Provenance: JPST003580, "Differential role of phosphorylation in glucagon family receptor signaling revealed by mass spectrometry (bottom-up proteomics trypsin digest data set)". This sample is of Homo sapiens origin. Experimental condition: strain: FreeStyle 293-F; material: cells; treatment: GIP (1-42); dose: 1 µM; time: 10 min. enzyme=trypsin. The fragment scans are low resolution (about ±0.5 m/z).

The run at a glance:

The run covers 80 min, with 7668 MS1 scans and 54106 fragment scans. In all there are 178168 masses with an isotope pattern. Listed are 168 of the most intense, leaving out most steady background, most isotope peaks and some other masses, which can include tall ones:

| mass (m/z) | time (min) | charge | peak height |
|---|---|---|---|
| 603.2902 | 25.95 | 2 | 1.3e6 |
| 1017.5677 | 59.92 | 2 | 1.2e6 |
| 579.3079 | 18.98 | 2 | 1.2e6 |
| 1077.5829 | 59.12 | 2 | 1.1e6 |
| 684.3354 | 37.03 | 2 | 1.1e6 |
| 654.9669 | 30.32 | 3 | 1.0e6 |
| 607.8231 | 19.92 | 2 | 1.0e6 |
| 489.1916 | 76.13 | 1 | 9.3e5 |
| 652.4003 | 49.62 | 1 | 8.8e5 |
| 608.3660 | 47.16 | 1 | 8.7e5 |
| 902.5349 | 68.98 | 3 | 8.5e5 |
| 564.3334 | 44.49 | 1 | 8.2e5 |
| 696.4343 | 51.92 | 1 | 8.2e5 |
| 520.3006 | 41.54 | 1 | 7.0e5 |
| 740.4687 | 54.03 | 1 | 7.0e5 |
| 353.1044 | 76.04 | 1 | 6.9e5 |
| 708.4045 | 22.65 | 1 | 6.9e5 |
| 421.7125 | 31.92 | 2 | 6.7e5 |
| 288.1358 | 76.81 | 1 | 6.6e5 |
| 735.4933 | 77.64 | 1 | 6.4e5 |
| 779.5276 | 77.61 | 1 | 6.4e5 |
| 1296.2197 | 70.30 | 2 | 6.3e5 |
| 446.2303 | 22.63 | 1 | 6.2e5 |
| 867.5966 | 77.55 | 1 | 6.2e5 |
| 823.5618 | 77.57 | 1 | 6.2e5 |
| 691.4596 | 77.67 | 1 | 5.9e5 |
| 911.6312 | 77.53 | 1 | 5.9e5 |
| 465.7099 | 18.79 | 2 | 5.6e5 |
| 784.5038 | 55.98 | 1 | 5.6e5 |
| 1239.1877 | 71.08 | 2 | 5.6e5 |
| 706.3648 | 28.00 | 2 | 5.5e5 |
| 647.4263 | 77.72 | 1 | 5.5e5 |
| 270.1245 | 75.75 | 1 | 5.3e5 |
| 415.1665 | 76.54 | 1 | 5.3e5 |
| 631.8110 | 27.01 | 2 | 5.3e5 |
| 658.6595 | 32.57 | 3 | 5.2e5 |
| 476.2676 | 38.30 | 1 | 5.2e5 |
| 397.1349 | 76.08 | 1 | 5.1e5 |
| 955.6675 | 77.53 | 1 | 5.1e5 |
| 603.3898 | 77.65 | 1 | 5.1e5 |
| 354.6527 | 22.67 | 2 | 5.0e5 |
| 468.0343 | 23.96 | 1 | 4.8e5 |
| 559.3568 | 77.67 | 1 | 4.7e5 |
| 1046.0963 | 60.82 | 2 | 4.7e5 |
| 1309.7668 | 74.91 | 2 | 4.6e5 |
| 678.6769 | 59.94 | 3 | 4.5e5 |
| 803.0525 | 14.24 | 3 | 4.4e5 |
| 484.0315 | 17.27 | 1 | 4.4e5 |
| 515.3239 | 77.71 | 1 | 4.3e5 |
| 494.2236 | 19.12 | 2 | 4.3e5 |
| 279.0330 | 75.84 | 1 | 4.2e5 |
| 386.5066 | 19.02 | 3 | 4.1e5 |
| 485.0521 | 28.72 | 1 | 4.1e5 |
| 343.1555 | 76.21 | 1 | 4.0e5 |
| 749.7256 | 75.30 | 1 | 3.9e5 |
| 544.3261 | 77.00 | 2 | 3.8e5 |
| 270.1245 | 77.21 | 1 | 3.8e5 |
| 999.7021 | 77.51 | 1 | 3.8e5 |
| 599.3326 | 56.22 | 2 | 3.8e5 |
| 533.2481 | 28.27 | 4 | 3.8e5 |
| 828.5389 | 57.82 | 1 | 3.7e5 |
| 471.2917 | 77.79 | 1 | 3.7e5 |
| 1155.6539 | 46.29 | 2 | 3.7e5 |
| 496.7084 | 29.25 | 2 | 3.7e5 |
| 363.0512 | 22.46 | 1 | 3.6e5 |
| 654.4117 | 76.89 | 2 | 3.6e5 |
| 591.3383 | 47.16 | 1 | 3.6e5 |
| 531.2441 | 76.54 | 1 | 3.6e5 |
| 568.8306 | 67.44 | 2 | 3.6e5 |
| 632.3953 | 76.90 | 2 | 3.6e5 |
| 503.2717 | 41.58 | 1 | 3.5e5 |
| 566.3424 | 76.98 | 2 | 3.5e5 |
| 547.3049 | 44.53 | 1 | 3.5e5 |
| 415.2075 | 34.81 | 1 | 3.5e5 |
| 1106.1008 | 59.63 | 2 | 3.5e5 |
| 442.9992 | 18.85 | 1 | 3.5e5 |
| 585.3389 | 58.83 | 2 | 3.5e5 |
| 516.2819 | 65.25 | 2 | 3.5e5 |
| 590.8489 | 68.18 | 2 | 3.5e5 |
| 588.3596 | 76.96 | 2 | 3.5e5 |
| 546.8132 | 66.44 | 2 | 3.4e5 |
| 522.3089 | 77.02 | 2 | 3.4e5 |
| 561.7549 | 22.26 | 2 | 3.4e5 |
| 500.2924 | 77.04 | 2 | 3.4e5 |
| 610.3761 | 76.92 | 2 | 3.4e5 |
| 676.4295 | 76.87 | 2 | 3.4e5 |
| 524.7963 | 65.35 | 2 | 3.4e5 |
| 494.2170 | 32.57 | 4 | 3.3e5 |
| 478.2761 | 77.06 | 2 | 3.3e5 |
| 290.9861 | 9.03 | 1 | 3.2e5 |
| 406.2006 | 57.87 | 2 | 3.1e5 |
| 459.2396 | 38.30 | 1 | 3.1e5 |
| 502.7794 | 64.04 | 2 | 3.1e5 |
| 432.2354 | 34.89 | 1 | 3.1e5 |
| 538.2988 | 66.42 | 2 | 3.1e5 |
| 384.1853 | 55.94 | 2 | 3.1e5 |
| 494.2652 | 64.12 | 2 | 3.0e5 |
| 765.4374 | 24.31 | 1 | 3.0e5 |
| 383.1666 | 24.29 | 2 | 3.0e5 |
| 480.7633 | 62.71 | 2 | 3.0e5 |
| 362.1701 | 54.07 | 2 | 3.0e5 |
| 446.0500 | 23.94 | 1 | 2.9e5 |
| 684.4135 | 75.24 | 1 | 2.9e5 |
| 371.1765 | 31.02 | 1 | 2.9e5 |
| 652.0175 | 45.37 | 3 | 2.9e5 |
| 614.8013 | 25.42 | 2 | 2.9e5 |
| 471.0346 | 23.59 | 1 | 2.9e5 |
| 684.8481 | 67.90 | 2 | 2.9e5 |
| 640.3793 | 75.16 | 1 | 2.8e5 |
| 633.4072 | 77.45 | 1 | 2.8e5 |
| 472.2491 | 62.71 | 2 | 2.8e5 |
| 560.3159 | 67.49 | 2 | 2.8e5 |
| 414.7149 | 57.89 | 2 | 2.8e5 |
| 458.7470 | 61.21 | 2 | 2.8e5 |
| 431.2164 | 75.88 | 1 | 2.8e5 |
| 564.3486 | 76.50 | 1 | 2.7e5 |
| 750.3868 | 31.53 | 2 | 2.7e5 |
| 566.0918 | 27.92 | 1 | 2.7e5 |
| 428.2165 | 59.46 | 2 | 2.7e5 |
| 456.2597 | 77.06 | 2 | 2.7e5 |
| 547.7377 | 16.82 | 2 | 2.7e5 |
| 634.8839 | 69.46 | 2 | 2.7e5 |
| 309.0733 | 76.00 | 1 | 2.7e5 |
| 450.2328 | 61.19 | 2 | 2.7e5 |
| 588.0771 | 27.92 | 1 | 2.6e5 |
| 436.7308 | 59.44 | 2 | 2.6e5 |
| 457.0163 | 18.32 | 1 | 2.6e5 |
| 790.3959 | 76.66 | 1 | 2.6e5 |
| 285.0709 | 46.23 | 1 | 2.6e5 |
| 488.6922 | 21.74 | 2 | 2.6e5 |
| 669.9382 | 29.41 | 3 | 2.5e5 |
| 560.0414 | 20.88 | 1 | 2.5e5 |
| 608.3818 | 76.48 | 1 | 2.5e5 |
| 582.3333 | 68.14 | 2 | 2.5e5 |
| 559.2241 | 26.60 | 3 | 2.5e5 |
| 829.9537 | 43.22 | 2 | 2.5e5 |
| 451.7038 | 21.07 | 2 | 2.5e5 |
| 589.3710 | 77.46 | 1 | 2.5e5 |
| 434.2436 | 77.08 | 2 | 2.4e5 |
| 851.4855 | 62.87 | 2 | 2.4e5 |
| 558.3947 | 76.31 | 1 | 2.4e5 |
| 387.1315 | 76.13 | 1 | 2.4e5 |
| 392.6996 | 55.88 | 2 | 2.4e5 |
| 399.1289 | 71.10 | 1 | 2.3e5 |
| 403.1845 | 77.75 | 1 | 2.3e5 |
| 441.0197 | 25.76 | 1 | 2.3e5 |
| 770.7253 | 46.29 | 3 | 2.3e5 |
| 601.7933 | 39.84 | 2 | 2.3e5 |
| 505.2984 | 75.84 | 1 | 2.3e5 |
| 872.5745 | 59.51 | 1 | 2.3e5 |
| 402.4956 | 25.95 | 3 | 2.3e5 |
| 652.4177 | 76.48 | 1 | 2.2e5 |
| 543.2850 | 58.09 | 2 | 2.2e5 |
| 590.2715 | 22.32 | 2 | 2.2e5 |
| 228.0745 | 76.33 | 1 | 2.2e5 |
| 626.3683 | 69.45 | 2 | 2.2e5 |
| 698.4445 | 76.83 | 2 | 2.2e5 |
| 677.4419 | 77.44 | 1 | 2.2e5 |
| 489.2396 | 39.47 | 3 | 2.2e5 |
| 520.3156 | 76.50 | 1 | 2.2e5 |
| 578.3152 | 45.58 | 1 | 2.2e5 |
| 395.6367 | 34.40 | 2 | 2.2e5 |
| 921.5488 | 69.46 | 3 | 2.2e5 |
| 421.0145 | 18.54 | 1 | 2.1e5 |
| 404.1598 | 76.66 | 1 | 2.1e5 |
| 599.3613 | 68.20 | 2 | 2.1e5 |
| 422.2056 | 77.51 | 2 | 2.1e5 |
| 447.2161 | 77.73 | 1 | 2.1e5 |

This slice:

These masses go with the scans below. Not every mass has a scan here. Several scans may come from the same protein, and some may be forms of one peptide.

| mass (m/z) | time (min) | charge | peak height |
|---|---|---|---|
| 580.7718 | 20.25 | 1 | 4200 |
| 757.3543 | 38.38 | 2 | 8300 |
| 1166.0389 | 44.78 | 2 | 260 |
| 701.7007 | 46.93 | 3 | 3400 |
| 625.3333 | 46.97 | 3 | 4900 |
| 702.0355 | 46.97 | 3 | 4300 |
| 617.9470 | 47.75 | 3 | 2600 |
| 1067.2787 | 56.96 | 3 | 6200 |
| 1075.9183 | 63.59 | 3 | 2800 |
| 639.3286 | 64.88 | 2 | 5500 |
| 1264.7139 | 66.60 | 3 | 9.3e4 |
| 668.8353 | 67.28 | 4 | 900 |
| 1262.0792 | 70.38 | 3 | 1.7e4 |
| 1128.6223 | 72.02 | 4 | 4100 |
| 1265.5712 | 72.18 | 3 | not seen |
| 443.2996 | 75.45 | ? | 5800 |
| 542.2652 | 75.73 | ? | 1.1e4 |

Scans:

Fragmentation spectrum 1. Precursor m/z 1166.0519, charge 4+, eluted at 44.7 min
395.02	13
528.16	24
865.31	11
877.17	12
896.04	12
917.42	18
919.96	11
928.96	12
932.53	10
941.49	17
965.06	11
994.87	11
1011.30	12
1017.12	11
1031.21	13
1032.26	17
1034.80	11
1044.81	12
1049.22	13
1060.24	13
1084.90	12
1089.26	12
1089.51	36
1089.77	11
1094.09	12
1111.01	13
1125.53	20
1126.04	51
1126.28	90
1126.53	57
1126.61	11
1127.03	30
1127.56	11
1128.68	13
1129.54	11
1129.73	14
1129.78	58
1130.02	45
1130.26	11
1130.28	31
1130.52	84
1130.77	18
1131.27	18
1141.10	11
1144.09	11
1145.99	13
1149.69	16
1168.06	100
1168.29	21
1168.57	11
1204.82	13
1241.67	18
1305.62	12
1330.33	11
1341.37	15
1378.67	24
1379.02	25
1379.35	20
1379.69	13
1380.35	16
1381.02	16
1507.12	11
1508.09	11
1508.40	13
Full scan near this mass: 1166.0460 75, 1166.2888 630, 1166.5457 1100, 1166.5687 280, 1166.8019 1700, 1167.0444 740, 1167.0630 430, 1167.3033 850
Peptide candidates: unknown

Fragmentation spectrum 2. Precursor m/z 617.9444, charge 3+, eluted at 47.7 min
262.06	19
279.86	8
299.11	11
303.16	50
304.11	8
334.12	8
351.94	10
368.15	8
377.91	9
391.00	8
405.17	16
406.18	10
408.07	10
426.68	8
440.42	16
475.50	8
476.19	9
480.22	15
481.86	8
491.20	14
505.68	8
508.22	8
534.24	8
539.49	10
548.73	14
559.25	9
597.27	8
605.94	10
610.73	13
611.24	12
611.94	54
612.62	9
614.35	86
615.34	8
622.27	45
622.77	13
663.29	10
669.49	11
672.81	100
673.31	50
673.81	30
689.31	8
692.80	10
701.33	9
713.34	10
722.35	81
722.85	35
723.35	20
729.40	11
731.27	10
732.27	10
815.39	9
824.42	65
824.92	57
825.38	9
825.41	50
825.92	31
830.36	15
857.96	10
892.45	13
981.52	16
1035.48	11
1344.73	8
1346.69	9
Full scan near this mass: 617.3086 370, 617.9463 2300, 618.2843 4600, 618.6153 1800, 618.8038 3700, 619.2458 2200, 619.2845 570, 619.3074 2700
Peptide candidates: unidentified

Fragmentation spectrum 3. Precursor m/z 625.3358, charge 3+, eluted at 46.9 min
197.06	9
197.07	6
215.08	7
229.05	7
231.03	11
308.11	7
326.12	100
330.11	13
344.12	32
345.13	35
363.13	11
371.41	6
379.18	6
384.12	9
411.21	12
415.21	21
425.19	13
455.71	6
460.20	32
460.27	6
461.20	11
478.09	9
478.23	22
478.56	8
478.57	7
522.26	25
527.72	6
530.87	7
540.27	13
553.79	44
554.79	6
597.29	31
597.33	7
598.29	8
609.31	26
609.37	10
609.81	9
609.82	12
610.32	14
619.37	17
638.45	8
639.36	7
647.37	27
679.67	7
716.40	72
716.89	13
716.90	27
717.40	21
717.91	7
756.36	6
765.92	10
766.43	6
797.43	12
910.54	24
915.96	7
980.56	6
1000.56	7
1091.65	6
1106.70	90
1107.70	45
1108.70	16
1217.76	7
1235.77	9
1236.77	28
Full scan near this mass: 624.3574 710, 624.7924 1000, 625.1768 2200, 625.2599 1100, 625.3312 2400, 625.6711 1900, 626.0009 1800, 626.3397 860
Peptide candidates:
1) LTEVPVEPVLTVHPESK: confident, 99%
From: Pinin (PNN, Q9H307)
Peak labels:
197.06	9	b2-H2O
197.07	6	none
215.08	7	b2
229.05	7	none
231.03	11	none
308.11	7	none
326.12	100	b3-H2O
330.11	13	none
344.12	32	b3
345.13	35	y3-H2O
363.13	11	y3
371.41	6	none
379.18	6	none
384.12	9	none
411.21	12	none
415.21	21	a4
425.19	13	b4-H2O
455.71	6	y8++
460.20	32	y4
460.27	6	none
461.20	11	none
478.09	9	none
478.23	22	y13+++
478.56	8	none
478.57	7	none
522.26	25	b5-H2O
527.72	6	none
530.87	7	none
540.27	13	b5
553.79	44	y10++
554.79	6	none
597.29	31	y5
597.33	7	none
598.29	8	none
609.31	26	y11-H2O++
609.37	10	none
609.81	9	none
609.82	12	none
610.32	14	none
619.37	17	prec-H2O+++
638.45	8	none
639.36	7	none
647.37	27	none
679.67	7	none
716.40	72	y13++
716.89	13	none
716.90	27	none
717.40	21	none
717.91	7	none
756.36	6	b14++
765.92	10	y14++
766.43	6	none
797.43	12	y7
910.54	24	y8
915.96	7	none
980.56	6	none
1000.56	7	none
1091.65	6	none
1106.70	90	y10
1107.70	45	y10 13C
1108.70	16	none
1217.76	7	none
1235.77	9	y11
1236.77	28	none

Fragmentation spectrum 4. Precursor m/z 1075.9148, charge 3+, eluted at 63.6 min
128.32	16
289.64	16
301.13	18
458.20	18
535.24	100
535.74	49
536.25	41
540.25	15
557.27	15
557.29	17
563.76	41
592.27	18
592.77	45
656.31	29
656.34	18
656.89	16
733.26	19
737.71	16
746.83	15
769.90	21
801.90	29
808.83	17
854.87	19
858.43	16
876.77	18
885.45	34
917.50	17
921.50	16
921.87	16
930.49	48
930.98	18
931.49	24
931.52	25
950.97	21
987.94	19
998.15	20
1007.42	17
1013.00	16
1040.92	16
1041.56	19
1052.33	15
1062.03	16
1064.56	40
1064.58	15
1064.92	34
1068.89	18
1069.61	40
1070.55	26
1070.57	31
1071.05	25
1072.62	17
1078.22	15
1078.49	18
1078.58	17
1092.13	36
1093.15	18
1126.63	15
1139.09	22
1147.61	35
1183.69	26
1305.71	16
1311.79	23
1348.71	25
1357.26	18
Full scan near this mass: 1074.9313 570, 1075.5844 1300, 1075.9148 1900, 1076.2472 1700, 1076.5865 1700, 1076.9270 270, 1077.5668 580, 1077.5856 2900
Peptide candidates: unassigned

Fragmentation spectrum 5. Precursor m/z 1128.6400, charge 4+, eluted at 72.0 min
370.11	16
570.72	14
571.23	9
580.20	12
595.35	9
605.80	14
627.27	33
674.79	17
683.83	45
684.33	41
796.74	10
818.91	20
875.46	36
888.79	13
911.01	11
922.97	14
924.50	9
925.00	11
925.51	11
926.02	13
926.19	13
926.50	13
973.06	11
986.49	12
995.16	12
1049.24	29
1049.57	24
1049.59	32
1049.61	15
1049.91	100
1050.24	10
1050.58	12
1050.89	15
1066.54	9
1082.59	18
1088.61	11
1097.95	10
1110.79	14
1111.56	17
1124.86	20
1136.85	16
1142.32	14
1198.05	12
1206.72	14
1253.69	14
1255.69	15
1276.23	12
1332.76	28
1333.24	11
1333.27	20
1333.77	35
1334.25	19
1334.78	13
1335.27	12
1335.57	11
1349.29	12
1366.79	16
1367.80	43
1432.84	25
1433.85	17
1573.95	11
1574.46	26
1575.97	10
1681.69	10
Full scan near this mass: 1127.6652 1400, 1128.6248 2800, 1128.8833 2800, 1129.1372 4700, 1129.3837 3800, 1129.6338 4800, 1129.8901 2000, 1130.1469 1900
Peptide candidates: no reliable match

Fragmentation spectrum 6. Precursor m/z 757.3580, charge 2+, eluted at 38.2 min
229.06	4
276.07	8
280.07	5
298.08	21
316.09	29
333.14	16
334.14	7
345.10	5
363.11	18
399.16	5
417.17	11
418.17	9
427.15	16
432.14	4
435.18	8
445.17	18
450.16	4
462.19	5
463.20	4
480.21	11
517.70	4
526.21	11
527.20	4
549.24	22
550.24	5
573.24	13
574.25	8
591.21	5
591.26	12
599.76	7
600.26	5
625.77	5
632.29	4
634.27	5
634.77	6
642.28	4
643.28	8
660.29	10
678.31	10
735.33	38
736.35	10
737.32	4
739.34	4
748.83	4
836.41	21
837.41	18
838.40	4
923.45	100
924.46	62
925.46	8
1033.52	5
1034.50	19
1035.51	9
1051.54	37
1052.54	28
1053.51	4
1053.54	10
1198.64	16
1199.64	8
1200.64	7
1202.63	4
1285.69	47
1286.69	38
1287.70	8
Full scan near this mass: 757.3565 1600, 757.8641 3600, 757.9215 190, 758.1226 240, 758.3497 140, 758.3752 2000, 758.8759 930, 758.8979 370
Peptide candidates:
1) EVSFQSTGESEWK: confident, 99%
From: Complement component 1 Q subcomponent-binding protein, mitochondrial (C1QBP, Q07021)
Peak labels:
229.06	4	b2
276.07	8	none
280.07	5	none
298.08	21	b3-H2O
316.09	29	b3
333.14	16	y2
334.14	7	none
345.10	5	none
363.11	18	none
399.16	5	none
417.17	11	none
418.17	9	none
427.15	16	none
432.14	4	none
435.18	8	a4
445.17	18	b4-H2O or y3-NH3
450.16	4	none
462.19	5	none
463.20	4	b4
480.21	11	none
517.70	4	none
526.21	11	y9++
527.20	4	none
549.24	22	y4
550.24	5	y4 13C
573.24	13	b5-H2O
574.25	8	none
591.21	5	none
591.26	12	b5
599.76	7	y10++
600.26	5	none
625.77	5	none
632.29	4	none
634.27	5	y11-H2O++
634.77	6	none
642.28	4	none
643.28	8	y11++
660.29	10	b6-H2O or y5-H2O
678.31	10	y5 or b6
735.33	38	y6
736.35	10	y6 13C
737.32	4	none
739.34	4	none
748.83	4	none
836.41	21	y7 or b8
837.41	18	none
838.40	4	none
923.45	100	y8
924.46	62	y8 13C
925.46	8	none
1033.52	5	y9-H2O
1034.50	19	b10-H2O or y9-NH3
1035.51	9	none
1051.54	37	y9
1052.54	28	none
1053.51	4	none
1053.54	10	none
1198.64	16	y10
1199.64	8	y10 13C
1200.64	7	none
1202.63	4	none
1285.69	47	y11
1286.69	38	y11 13C
1287.70	8	none

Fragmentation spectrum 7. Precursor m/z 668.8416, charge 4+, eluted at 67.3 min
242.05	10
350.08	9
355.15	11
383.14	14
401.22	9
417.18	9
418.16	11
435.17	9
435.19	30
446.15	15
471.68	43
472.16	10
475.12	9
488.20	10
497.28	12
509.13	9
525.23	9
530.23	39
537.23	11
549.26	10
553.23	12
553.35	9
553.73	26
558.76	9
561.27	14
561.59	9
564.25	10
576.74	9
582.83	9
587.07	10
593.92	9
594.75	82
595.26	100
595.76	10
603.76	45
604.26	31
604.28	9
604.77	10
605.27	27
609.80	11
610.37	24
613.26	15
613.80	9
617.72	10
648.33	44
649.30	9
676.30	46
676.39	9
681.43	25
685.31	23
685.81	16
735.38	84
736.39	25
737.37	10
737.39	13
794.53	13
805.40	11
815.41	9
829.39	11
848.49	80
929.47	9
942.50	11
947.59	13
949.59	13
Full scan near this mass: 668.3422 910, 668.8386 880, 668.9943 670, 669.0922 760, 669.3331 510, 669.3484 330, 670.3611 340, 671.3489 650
Peptide candidates:
1) (+57.02)-RFDHSEIYTYIGSVVISVNPYR: likely, 75%
2) none of these: unlikely, 25%
From: Unconventional myosin-Ib (MYO1B, O43795), if the peptide is right
Peak labels:
242.05	10	none
350.08	9	none
355.15	11	none
383.14	14	none
401.22	9	none
417.18	9	y3-H2O
418.16	11	y3-NH3
435.17	9	none
435.19	30	y3
446.15	15	none
471.68	43	b7++
472.16	10	none
475.12	9	none
488.20	10	none
497.28	12	none
509.13	9	none
525.23	9	none
530.23	39	none
537.23	11	none
549.26	10	y4
553.23	12	b8++
553.35	9	none
553.73	26	none
558.76	9	none
561.27	14	none
561.59	9	none
564.25	10	none
576.74	9	none
582.83	9	none
587.07	10	none
593.92	9	none
594.75	82	none
595.26	100	b4-H2O
595.76	10	none
603.76	45	b9++
604.26	31	none
604.28	9	none
604.77	10	none
605.27	27	none
609.80	11	none
610.37	24	none
613.26	15	b4
613.80	9	none
617.72	10	none
648.33	44	y5
649.30	9	y5 13C
676.30	46	none
676.39	9	none
681.43	25	none
685.31	23	b10++
685.81	16	none
735.38	84	y6
736.39	25	y6 13C
737.37	10	none
737.39	13	none
794.53	13	none
805.40	11	none
815.41	9	none
829.39	11	b6
848.49	80	y7
929.47	9	y8-H2O
942.50	11	b7
947.59	13	y8
949.59	13	none

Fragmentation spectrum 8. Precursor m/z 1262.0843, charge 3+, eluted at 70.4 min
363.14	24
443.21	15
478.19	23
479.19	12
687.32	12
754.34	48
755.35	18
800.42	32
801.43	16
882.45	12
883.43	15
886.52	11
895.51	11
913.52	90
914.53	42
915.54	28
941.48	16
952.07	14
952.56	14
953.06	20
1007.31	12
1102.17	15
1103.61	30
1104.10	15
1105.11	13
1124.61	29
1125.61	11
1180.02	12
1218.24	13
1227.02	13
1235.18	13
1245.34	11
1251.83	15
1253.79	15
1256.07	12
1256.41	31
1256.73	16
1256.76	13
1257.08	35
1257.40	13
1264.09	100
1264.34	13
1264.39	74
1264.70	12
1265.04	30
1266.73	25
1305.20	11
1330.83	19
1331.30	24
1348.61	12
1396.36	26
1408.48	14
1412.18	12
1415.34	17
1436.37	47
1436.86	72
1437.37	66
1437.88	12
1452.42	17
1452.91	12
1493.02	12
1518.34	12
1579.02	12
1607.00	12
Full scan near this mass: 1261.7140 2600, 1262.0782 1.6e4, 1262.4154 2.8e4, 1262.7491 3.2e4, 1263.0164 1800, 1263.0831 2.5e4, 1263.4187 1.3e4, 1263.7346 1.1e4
Peptide candidates:
1) RC(+57.02)LRANLLVLLTVVAVVAGVALGLGVSGAGGALALGPER with an M+1 precursor: possible, 45%
2) none of these: possible, 55%
From: Neutral amino acid transporter B(0) (SLC1A5, Q15758), if the peptide is right
Peak labels:
363.14	24	none
443.21	15	none
478.19	23	none
479.19	12	none
687.32	12	none
754.34	48	b6-NH3
755.35	18	none
800.42	32	none
801.43	16	none
882.45	12	none
883.43	15	y9
886.52	11	none
895.51	11	none
913.52	90	none
914.53	42	none
915.54	28	none
941.48	16	none
952.07	14	none
952.56	14	none
953.06	20	none
1007.31	12	none
1102.17	15	none
1103.61	30	none
1104.10	15	none
1105.11	13	none
1124.61	29	none
1125.61	11	none
1180.02	12	none
1218.24	13	none
1227.02	13	none
1235.18	13	none
1245.34	11	none
1251.83	15	none
1253.79	15	none
1256.07	12	none
1256.41	31	none
1256.73	16	none
1256.76	13	none
1257.08	35	none
1257.40	13	none
1264.09	100	none
1264.34	13	none
1264.39	74	none
1264.70	12	none
1265.04	30	none
1266.73	25	none
1305.20	11	none
1330.83	19	none
1331.30	24	none
1348.61	12	none
1396.36	26	none
1408.48	14	none
1412.18	12	none
1415.34	17	none
1436.37	47	none
1436.86	72	none
1437.37	66	none
1437.88	12	none
1452.42	17	none
1452.91	12	none
1493.02	12	none
1518.34	12	none
1579.02	12	none
1607.00	12	b34++

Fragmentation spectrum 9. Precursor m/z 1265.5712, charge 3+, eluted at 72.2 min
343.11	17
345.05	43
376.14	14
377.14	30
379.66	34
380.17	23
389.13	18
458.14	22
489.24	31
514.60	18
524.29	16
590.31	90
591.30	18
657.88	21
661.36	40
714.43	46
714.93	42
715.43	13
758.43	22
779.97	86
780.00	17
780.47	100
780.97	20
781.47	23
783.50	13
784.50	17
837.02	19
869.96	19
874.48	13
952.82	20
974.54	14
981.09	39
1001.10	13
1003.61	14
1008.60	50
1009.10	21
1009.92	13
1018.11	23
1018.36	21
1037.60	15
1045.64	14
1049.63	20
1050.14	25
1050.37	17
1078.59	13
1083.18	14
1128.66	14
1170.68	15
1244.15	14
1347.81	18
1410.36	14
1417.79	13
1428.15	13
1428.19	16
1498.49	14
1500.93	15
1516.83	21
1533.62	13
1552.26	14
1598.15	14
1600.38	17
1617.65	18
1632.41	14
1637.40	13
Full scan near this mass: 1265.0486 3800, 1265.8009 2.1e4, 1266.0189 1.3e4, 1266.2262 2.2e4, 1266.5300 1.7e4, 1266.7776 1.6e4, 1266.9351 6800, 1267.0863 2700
Peptide candidates:
1) NDDGKKALVLDC(+57.02)HYPEDEVGQEDEAESDIFSIR with an M+1 precursor: possible, 40%
2) NDDGKKALVLDC(+57.02)HYPEDEVGQ(+0.98)EDEAESDIFSIR: unlikely, 15%
3) N(+0.98)DDGKKALVLDC(+57.02)HYPEDEVGQEDEAESDIFSIR: unlikely, 10%
4) none of these: unlikely, 35%
From: Complement component 1 Q subcomponent-binding protein, mitochondrial (C1QBP, Q07021), if the peptide is right
Peak labels (best match):
343.11	17	none
345.05	43	b3
376.14	14	none
377.14	30	none
379.66	34	none
380.17	23	none
389.13	18	none
458.14	22	none
489.24	31	none
514.60	18	none
524.29	16	none
590.31	90	none
591.30	18	none
657.88	21	b17+++
661.36	40	none
714.43	46	none
714.93	42	none
715.43	13	none
758.43	22	none
779.97	86	none
780.00	17	none
780.47	100	none
780.97	20	none
781.47	23	none
783.50	13	none
784.50	17	none
837.02	19	none
869.96	19	none
874.48	13	none
952.82	20	none
974.54	14	none
981.09	39	none
1001.10	13	none
1003.61	14	none
1008.60	50	none
1009.10	21	none
1009.92	13	none
1018.11	23	none
1018.36	21	none
1037.60	15	y9
1045.64	14	none
1049.63	20	none
1050.14	25	none
1050.37	17	b18++
1078.59	13	none
1083.18	14	y19++
1128.66	14	b20++
1170.68	15	none
1244.15	14	none
1347.81	18	none
1410.36	14	none
1417.79	13	none
1428.15	13	none
1428.19	16	none
1498.49	14	none
1500.93	15	none
1516.83	21	none
1533.62	13	y26++
1552.26	14	none
1598.15	14	none
1600.38	17	none
1617.65	18	none
1632.41	14	none
1637.40	13	none

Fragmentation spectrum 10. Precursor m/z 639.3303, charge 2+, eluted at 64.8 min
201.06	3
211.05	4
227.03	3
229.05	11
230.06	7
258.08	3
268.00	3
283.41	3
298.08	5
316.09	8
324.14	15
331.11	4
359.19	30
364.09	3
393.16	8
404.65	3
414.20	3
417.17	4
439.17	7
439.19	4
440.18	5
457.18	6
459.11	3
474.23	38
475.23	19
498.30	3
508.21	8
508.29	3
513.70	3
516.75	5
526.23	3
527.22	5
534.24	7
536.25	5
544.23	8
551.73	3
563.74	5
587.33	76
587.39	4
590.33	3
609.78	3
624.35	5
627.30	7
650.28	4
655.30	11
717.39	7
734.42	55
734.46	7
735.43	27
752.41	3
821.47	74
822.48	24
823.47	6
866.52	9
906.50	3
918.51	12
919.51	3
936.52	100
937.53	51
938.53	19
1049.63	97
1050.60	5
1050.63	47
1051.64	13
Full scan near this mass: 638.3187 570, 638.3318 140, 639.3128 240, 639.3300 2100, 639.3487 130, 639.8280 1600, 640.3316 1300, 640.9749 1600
Peptide candidates:
1) EVLDSFLDLAR: confident, 99%
From: Neutral amino acid transporter B(0) (SLC1A5, Q15758)
Peak labels:
201.06	3	a2
211.05	4	b2-H2O
227.03	3	none
229.05	11	b2
230.06	7	none
258.08	3	none
268.00	3	none
283.41	3	none
298.08	5	none
316.09	8	none
324.14	15	b3-H2O
331.11	4	none
359.19	30	y3
364.09	3	none
393.16	8	none
404.65	3	none
414.20	3	none
417.17	4	none
439.17	7	b4-H2O
439.19	4	none
440.18	5	none
457.18	6	none
459.11	3	none
474.23	38	y4
475.23	19	none
498.30	3	none
508.21	8	none
508.29	3	none
513.70	3	none
516.75	5	none
526.23	3	b5-H2O
527.22	5	none
534.24	7	none
536.25	5	none
544.23	8	b5
551.73	3	none
563.74	5	none
587.33	76	y5
587.39	4	none
590.33	3	none
609.78	3	none
624.35	5	none
627.30	7	none
650.28	4	none
655.30	11	none
717.39	7	y6-NH3
734.42	55	y6
734.46	7	none
735.43	27	none
752.41	3	none
821.47	74	y7
822.48	24	y7 13C
823.47	6	none
866.52	9	none
906.50	3	none
918.51	12	y8-H2O
919.51	3	none
936.52	100	y8
937.53	51	y8 13C
938.53	19	none
1049.63	97	y9
1050.60	5	y9 13C
1050.63	47	none
1051.64	13	none

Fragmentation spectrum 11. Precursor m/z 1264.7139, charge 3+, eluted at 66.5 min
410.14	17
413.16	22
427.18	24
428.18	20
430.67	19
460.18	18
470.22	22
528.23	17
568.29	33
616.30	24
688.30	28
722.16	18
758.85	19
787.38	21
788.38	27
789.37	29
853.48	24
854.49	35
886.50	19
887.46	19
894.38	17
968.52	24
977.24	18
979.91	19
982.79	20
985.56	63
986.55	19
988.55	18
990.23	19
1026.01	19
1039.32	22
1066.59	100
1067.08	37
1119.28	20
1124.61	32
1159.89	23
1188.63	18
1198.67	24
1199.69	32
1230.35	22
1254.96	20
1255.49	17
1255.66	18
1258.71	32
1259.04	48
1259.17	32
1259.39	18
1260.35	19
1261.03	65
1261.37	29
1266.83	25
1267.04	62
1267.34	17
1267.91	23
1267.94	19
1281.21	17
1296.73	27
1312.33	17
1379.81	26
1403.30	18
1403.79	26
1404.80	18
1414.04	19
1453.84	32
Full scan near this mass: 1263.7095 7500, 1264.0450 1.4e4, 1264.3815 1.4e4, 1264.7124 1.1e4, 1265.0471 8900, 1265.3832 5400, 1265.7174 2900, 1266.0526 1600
Peptide candidates: unidentified

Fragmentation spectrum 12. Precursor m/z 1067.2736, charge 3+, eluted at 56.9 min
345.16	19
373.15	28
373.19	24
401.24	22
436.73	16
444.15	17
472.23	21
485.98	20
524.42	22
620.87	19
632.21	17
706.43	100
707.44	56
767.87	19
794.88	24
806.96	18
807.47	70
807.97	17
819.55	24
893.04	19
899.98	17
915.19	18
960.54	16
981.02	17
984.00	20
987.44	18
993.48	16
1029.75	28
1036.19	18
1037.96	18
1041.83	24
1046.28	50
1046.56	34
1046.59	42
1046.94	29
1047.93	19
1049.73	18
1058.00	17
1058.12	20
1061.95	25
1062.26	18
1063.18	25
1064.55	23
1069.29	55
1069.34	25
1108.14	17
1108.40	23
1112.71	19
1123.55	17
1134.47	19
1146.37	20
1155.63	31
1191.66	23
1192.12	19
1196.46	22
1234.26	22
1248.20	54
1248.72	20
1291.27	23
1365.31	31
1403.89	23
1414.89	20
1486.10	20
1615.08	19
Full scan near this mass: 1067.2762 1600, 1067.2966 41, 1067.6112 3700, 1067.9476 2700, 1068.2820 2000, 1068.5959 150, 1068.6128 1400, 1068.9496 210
Peptide candidates:
1) ISLGLPVGAVINC(+57.02)ADNTGAKNLYIISVKGIK with an M+1 precursor: unlikely, 35%
2) none of these: likely, 65%
From: Large ribosomal subunit protein uL14 (RPL23, P62829), if the peptide is right
Peak labels:
345.16	19	none
373.15	28	none
373.19	24	none
401.24	22	none
436.73	16	none
444.15	17	none
472.23	21	none
485.98	20	none
524.42	22	none
620.87	19	none
632.21	17	none
706.43	100	none
707.44	56	none
767.87	19	none
794.88	24	none
806.96	18	none
807.47	70	none
807.97	17	none
819.55	24	none
893.04	19	none
899.98	17	none
915.19	18	none
960.54	16	none
981.02	17	none
984.00	20	none
987.44	18	none
993.48	16	none
1029.75	28	none
1036.19	18	none
1037.96	18	none
1041.83	24	none
1046.28	50	none
1046.56	34	none
1046.59	42	none
1046.94	29	none
1047.93	19	none
1049.73	18	none
1058.00	17	none
1058.12	20	none
1061.95	25	none
1062.26	18	none
1063.18	25	none
1064.55	23	none
1069.29	55	none
1069.34	25	none
1108.14	17	none
1108.40	23	none
1112.71	19	none
1123.55	17	none
1134.47	19	none
1146.37	20	none
1155.63	31	none
1191.66	23	none
1192.12	19	none
1196.46	22	y22++
1234.26	22	none
1248.20	54	none
1248.72	20	none
1291.27	23	none
1365.31	31	none
1403.89	23	none
1414.89	20	y27++
1486.10	20	none
1615.08	19	none

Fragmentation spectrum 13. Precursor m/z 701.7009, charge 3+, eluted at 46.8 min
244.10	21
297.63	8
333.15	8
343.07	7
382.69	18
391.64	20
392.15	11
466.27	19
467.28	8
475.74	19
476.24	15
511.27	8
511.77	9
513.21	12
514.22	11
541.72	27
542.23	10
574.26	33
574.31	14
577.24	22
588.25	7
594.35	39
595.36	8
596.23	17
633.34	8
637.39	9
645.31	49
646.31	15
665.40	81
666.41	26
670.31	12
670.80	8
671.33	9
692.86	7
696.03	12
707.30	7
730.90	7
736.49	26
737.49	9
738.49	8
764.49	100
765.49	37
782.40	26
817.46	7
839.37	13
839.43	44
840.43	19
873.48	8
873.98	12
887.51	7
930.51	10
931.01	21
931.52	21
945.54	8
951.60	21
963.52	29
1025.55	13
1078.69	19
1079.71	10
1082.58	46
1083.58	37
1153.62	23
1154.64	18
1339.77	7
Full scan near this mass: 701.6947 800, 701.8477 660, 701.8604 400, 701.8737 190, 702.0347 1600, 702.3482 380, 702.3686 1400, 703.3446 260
Peptide candidates:
1) RIPVQAVWAGWGHASENPK: confident, 99%
From: Acetyl-CoA carboxylase 1 (ACACA, Q13085) (or a close relative)
Peak labels:
244.10	21	y2 or y4++
297.63	8	b5++
333.15	8	b6++
343.07	7	none
382.69	18	none
391.64	20	none
392.15	11	none
466.27	19	b4
467.28	8	none
475.74	19	b8++
476.24	15	none
511.27	8	none
511.77	9	b9++
513.21	12	y9++
514.22	11	none
541.72	27	y10++
542.23	10	none
574.26	33	y5
574.31	14	none
577.24	22	y11++
588.25	7	none
594.35	39	b5
595.36	8	b5 13C
596.23	17	none
633.34	8	b11++
637.39	9	a6
645.31	49	y6
646.31	15	y6 13C
665.40	81	b6
666.41	26	b6 13C
670.31	12	y12++
670.80	8	none
671.33	9	none
692.86	7	none
696.03	12	prec-H2O+++
707.30	7	none
730.90	7	none
736.49	26	a7
737.49	9	none
738.49	8	none
764.49	100	b7
765.49	37	none
782.40	26	y7
817.46	7	none
839.37	13	none
839.43	44	y8
840.43	19	y8 13C
873.48	8	b16++
873.98	12	none
887.51	7	none
930.51	10	b17++
931.01	21	none
931.52	21	none
945.54	8	none
951.60	21	none
963.52	29	none
1025.55	13	y9
1078.69	19	b10
1079.71	10	b10 13C
1082.58	46	y10
1083.58	37	y10 13C
1153.62	23	y11
1154.64	18	y11 13C
1339.77	7	y12

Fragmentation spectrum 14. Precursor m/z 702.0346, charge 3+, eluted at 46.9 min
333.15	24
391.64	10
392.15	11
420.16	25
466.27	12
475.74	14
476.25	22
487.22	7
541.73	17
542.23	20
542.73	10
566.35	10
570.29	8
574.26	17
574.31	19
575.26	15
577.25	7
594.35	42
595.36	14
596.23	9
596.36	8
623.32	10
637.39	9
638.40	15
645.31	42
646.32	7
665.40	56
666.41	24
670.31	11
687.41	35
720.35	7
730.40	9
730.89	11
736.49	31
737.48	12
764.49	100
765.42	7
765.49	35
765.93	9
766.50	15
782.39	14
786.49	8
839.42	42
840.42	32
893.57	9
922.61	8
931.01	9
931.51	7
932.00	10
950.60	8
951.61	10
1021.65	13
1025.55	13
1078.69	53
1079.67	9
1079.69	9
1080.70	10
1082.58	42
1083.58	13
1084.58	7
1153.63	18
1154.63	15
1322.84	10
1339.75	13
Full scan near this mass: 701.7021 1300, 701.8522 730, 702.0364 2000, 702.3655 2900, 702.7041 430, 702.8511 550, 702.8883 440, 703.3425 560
Peptide candidates:
1) RIPVQAVWAGWGHASENPK with an M+1 precursor: possible, 45%
2) RIPVQ(+0.98)AVWAGWGHASENPK: unlikely, 20%
3) none of these: unlikely, 35%
A deamidated peptide is hard to tell from a heavier isotope of the unmodified one.
From: Acetyl-CoA carboxylase 1 (ACACA, Q13085) (or a close relative), if the peptide is right
Peak labels (best match):
333.15	24	b6++
391.64	10	none
392.15	11	none
420.16	25	none
466.27	12	b4
475.74	14	none
476.25	22	b8++
487.22	7	y4
541.73	17	none
542.23	20	y10++
542.73	10	none
566.35	10	a5
570.29	8	none
574.26	17	none
574.31	19	y5
575.26	15	none
577.25	7	y11++
594.35	42	b5
595.36	14	b5 13C
596.23	9	none
596.36	8	none
623.32	10	none
637.39	9	a6
638.40	15	none
645.31	42	y6
646.32	7	y6 13C
665.40	56	b6
666.41	24	b6 13C
670.31	11	y12++
687.41	35	none
720.35	7	none
730.40	9	none
730.89	11	none
736.49	31	a7
737.48	12	none
764.49	100	b7
765.42	7	none
765.49	35	none
765.93	9	none
766.50	15	none
782.39	14	y7
786.49	8	none
839.42	42	y8
840.42	32	none
893.57	9	none
922.61	8	a8
931.01	9	none
931.51	7	none
932.00	10	none
950.60	8	b8
951.61	10	none
1021.65	13	b9
1025.55	13	y9
1078.69	53	b10
1079.67	9	b10 13C
1079.69	9	none
1080.70	10	none
1082.58	42	y10
1083.58	13	y10 13C
1084.58	7	none
1153.63	18	y11
1154.63	15	y11 13C
1322.84	10	none
1339.75	13	y12

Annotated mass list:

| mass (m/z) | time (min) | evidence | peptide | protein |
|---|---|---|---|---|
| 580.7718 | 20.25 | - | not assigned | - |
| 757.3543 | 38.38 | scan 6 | EVSFQSTGESEWK | C1QBP |
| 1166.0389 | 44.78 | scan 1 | not assigned | - |
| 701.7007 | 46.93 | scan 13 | RIPVQAVWAGWGHASENPK | ACACA (or a close relative) |
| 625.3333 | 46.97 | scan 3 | LTEVPVEPVLTVHPESK | PNN |
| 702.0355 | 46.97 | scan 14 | RIPVQAVWAGWGHASENPK with an M+1 precursor (only a guess) | ACACA (or a close relative), if the peptide is right |
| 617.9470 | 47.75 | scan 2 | not assigned | - |
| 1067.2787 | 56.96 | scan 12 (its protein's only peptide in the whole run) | ISLGLPVGAVINC(+57.02)ADNTGAKNLYIISVKGIK with an M+1 precursor (only a guess) | RPL23, if the peptide is right (rests on one peptide) |
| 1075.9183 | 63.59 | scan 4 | not assigned | - |
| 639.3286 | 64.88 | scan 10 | EVLDSFLDLAR | SLC1A5 |
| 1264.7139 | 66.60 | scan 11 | not assigned | - |
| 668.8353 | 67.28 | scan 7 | (+57.02)-RFDHSEIYTYIGSVVISVNPYR (uncertain) | MYO1B, if the peptide is right |
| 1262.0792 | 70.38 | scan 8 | RC(+57.02)LRANLLVLLTVVAVVAGVALGLGVSGAGGALALGPER with an M+1 precursor (only a guess) | SLC1A5, if the peptide is right |
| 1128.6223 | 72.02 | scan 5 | not assigned | - |
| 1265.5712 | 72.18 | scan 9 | NDDGKKALVLDC(+57.02)HYPEDEVGQEDEAESDIFSIR with an M+1 precursor (only a guess) | C1QBP, if the peptide is right |
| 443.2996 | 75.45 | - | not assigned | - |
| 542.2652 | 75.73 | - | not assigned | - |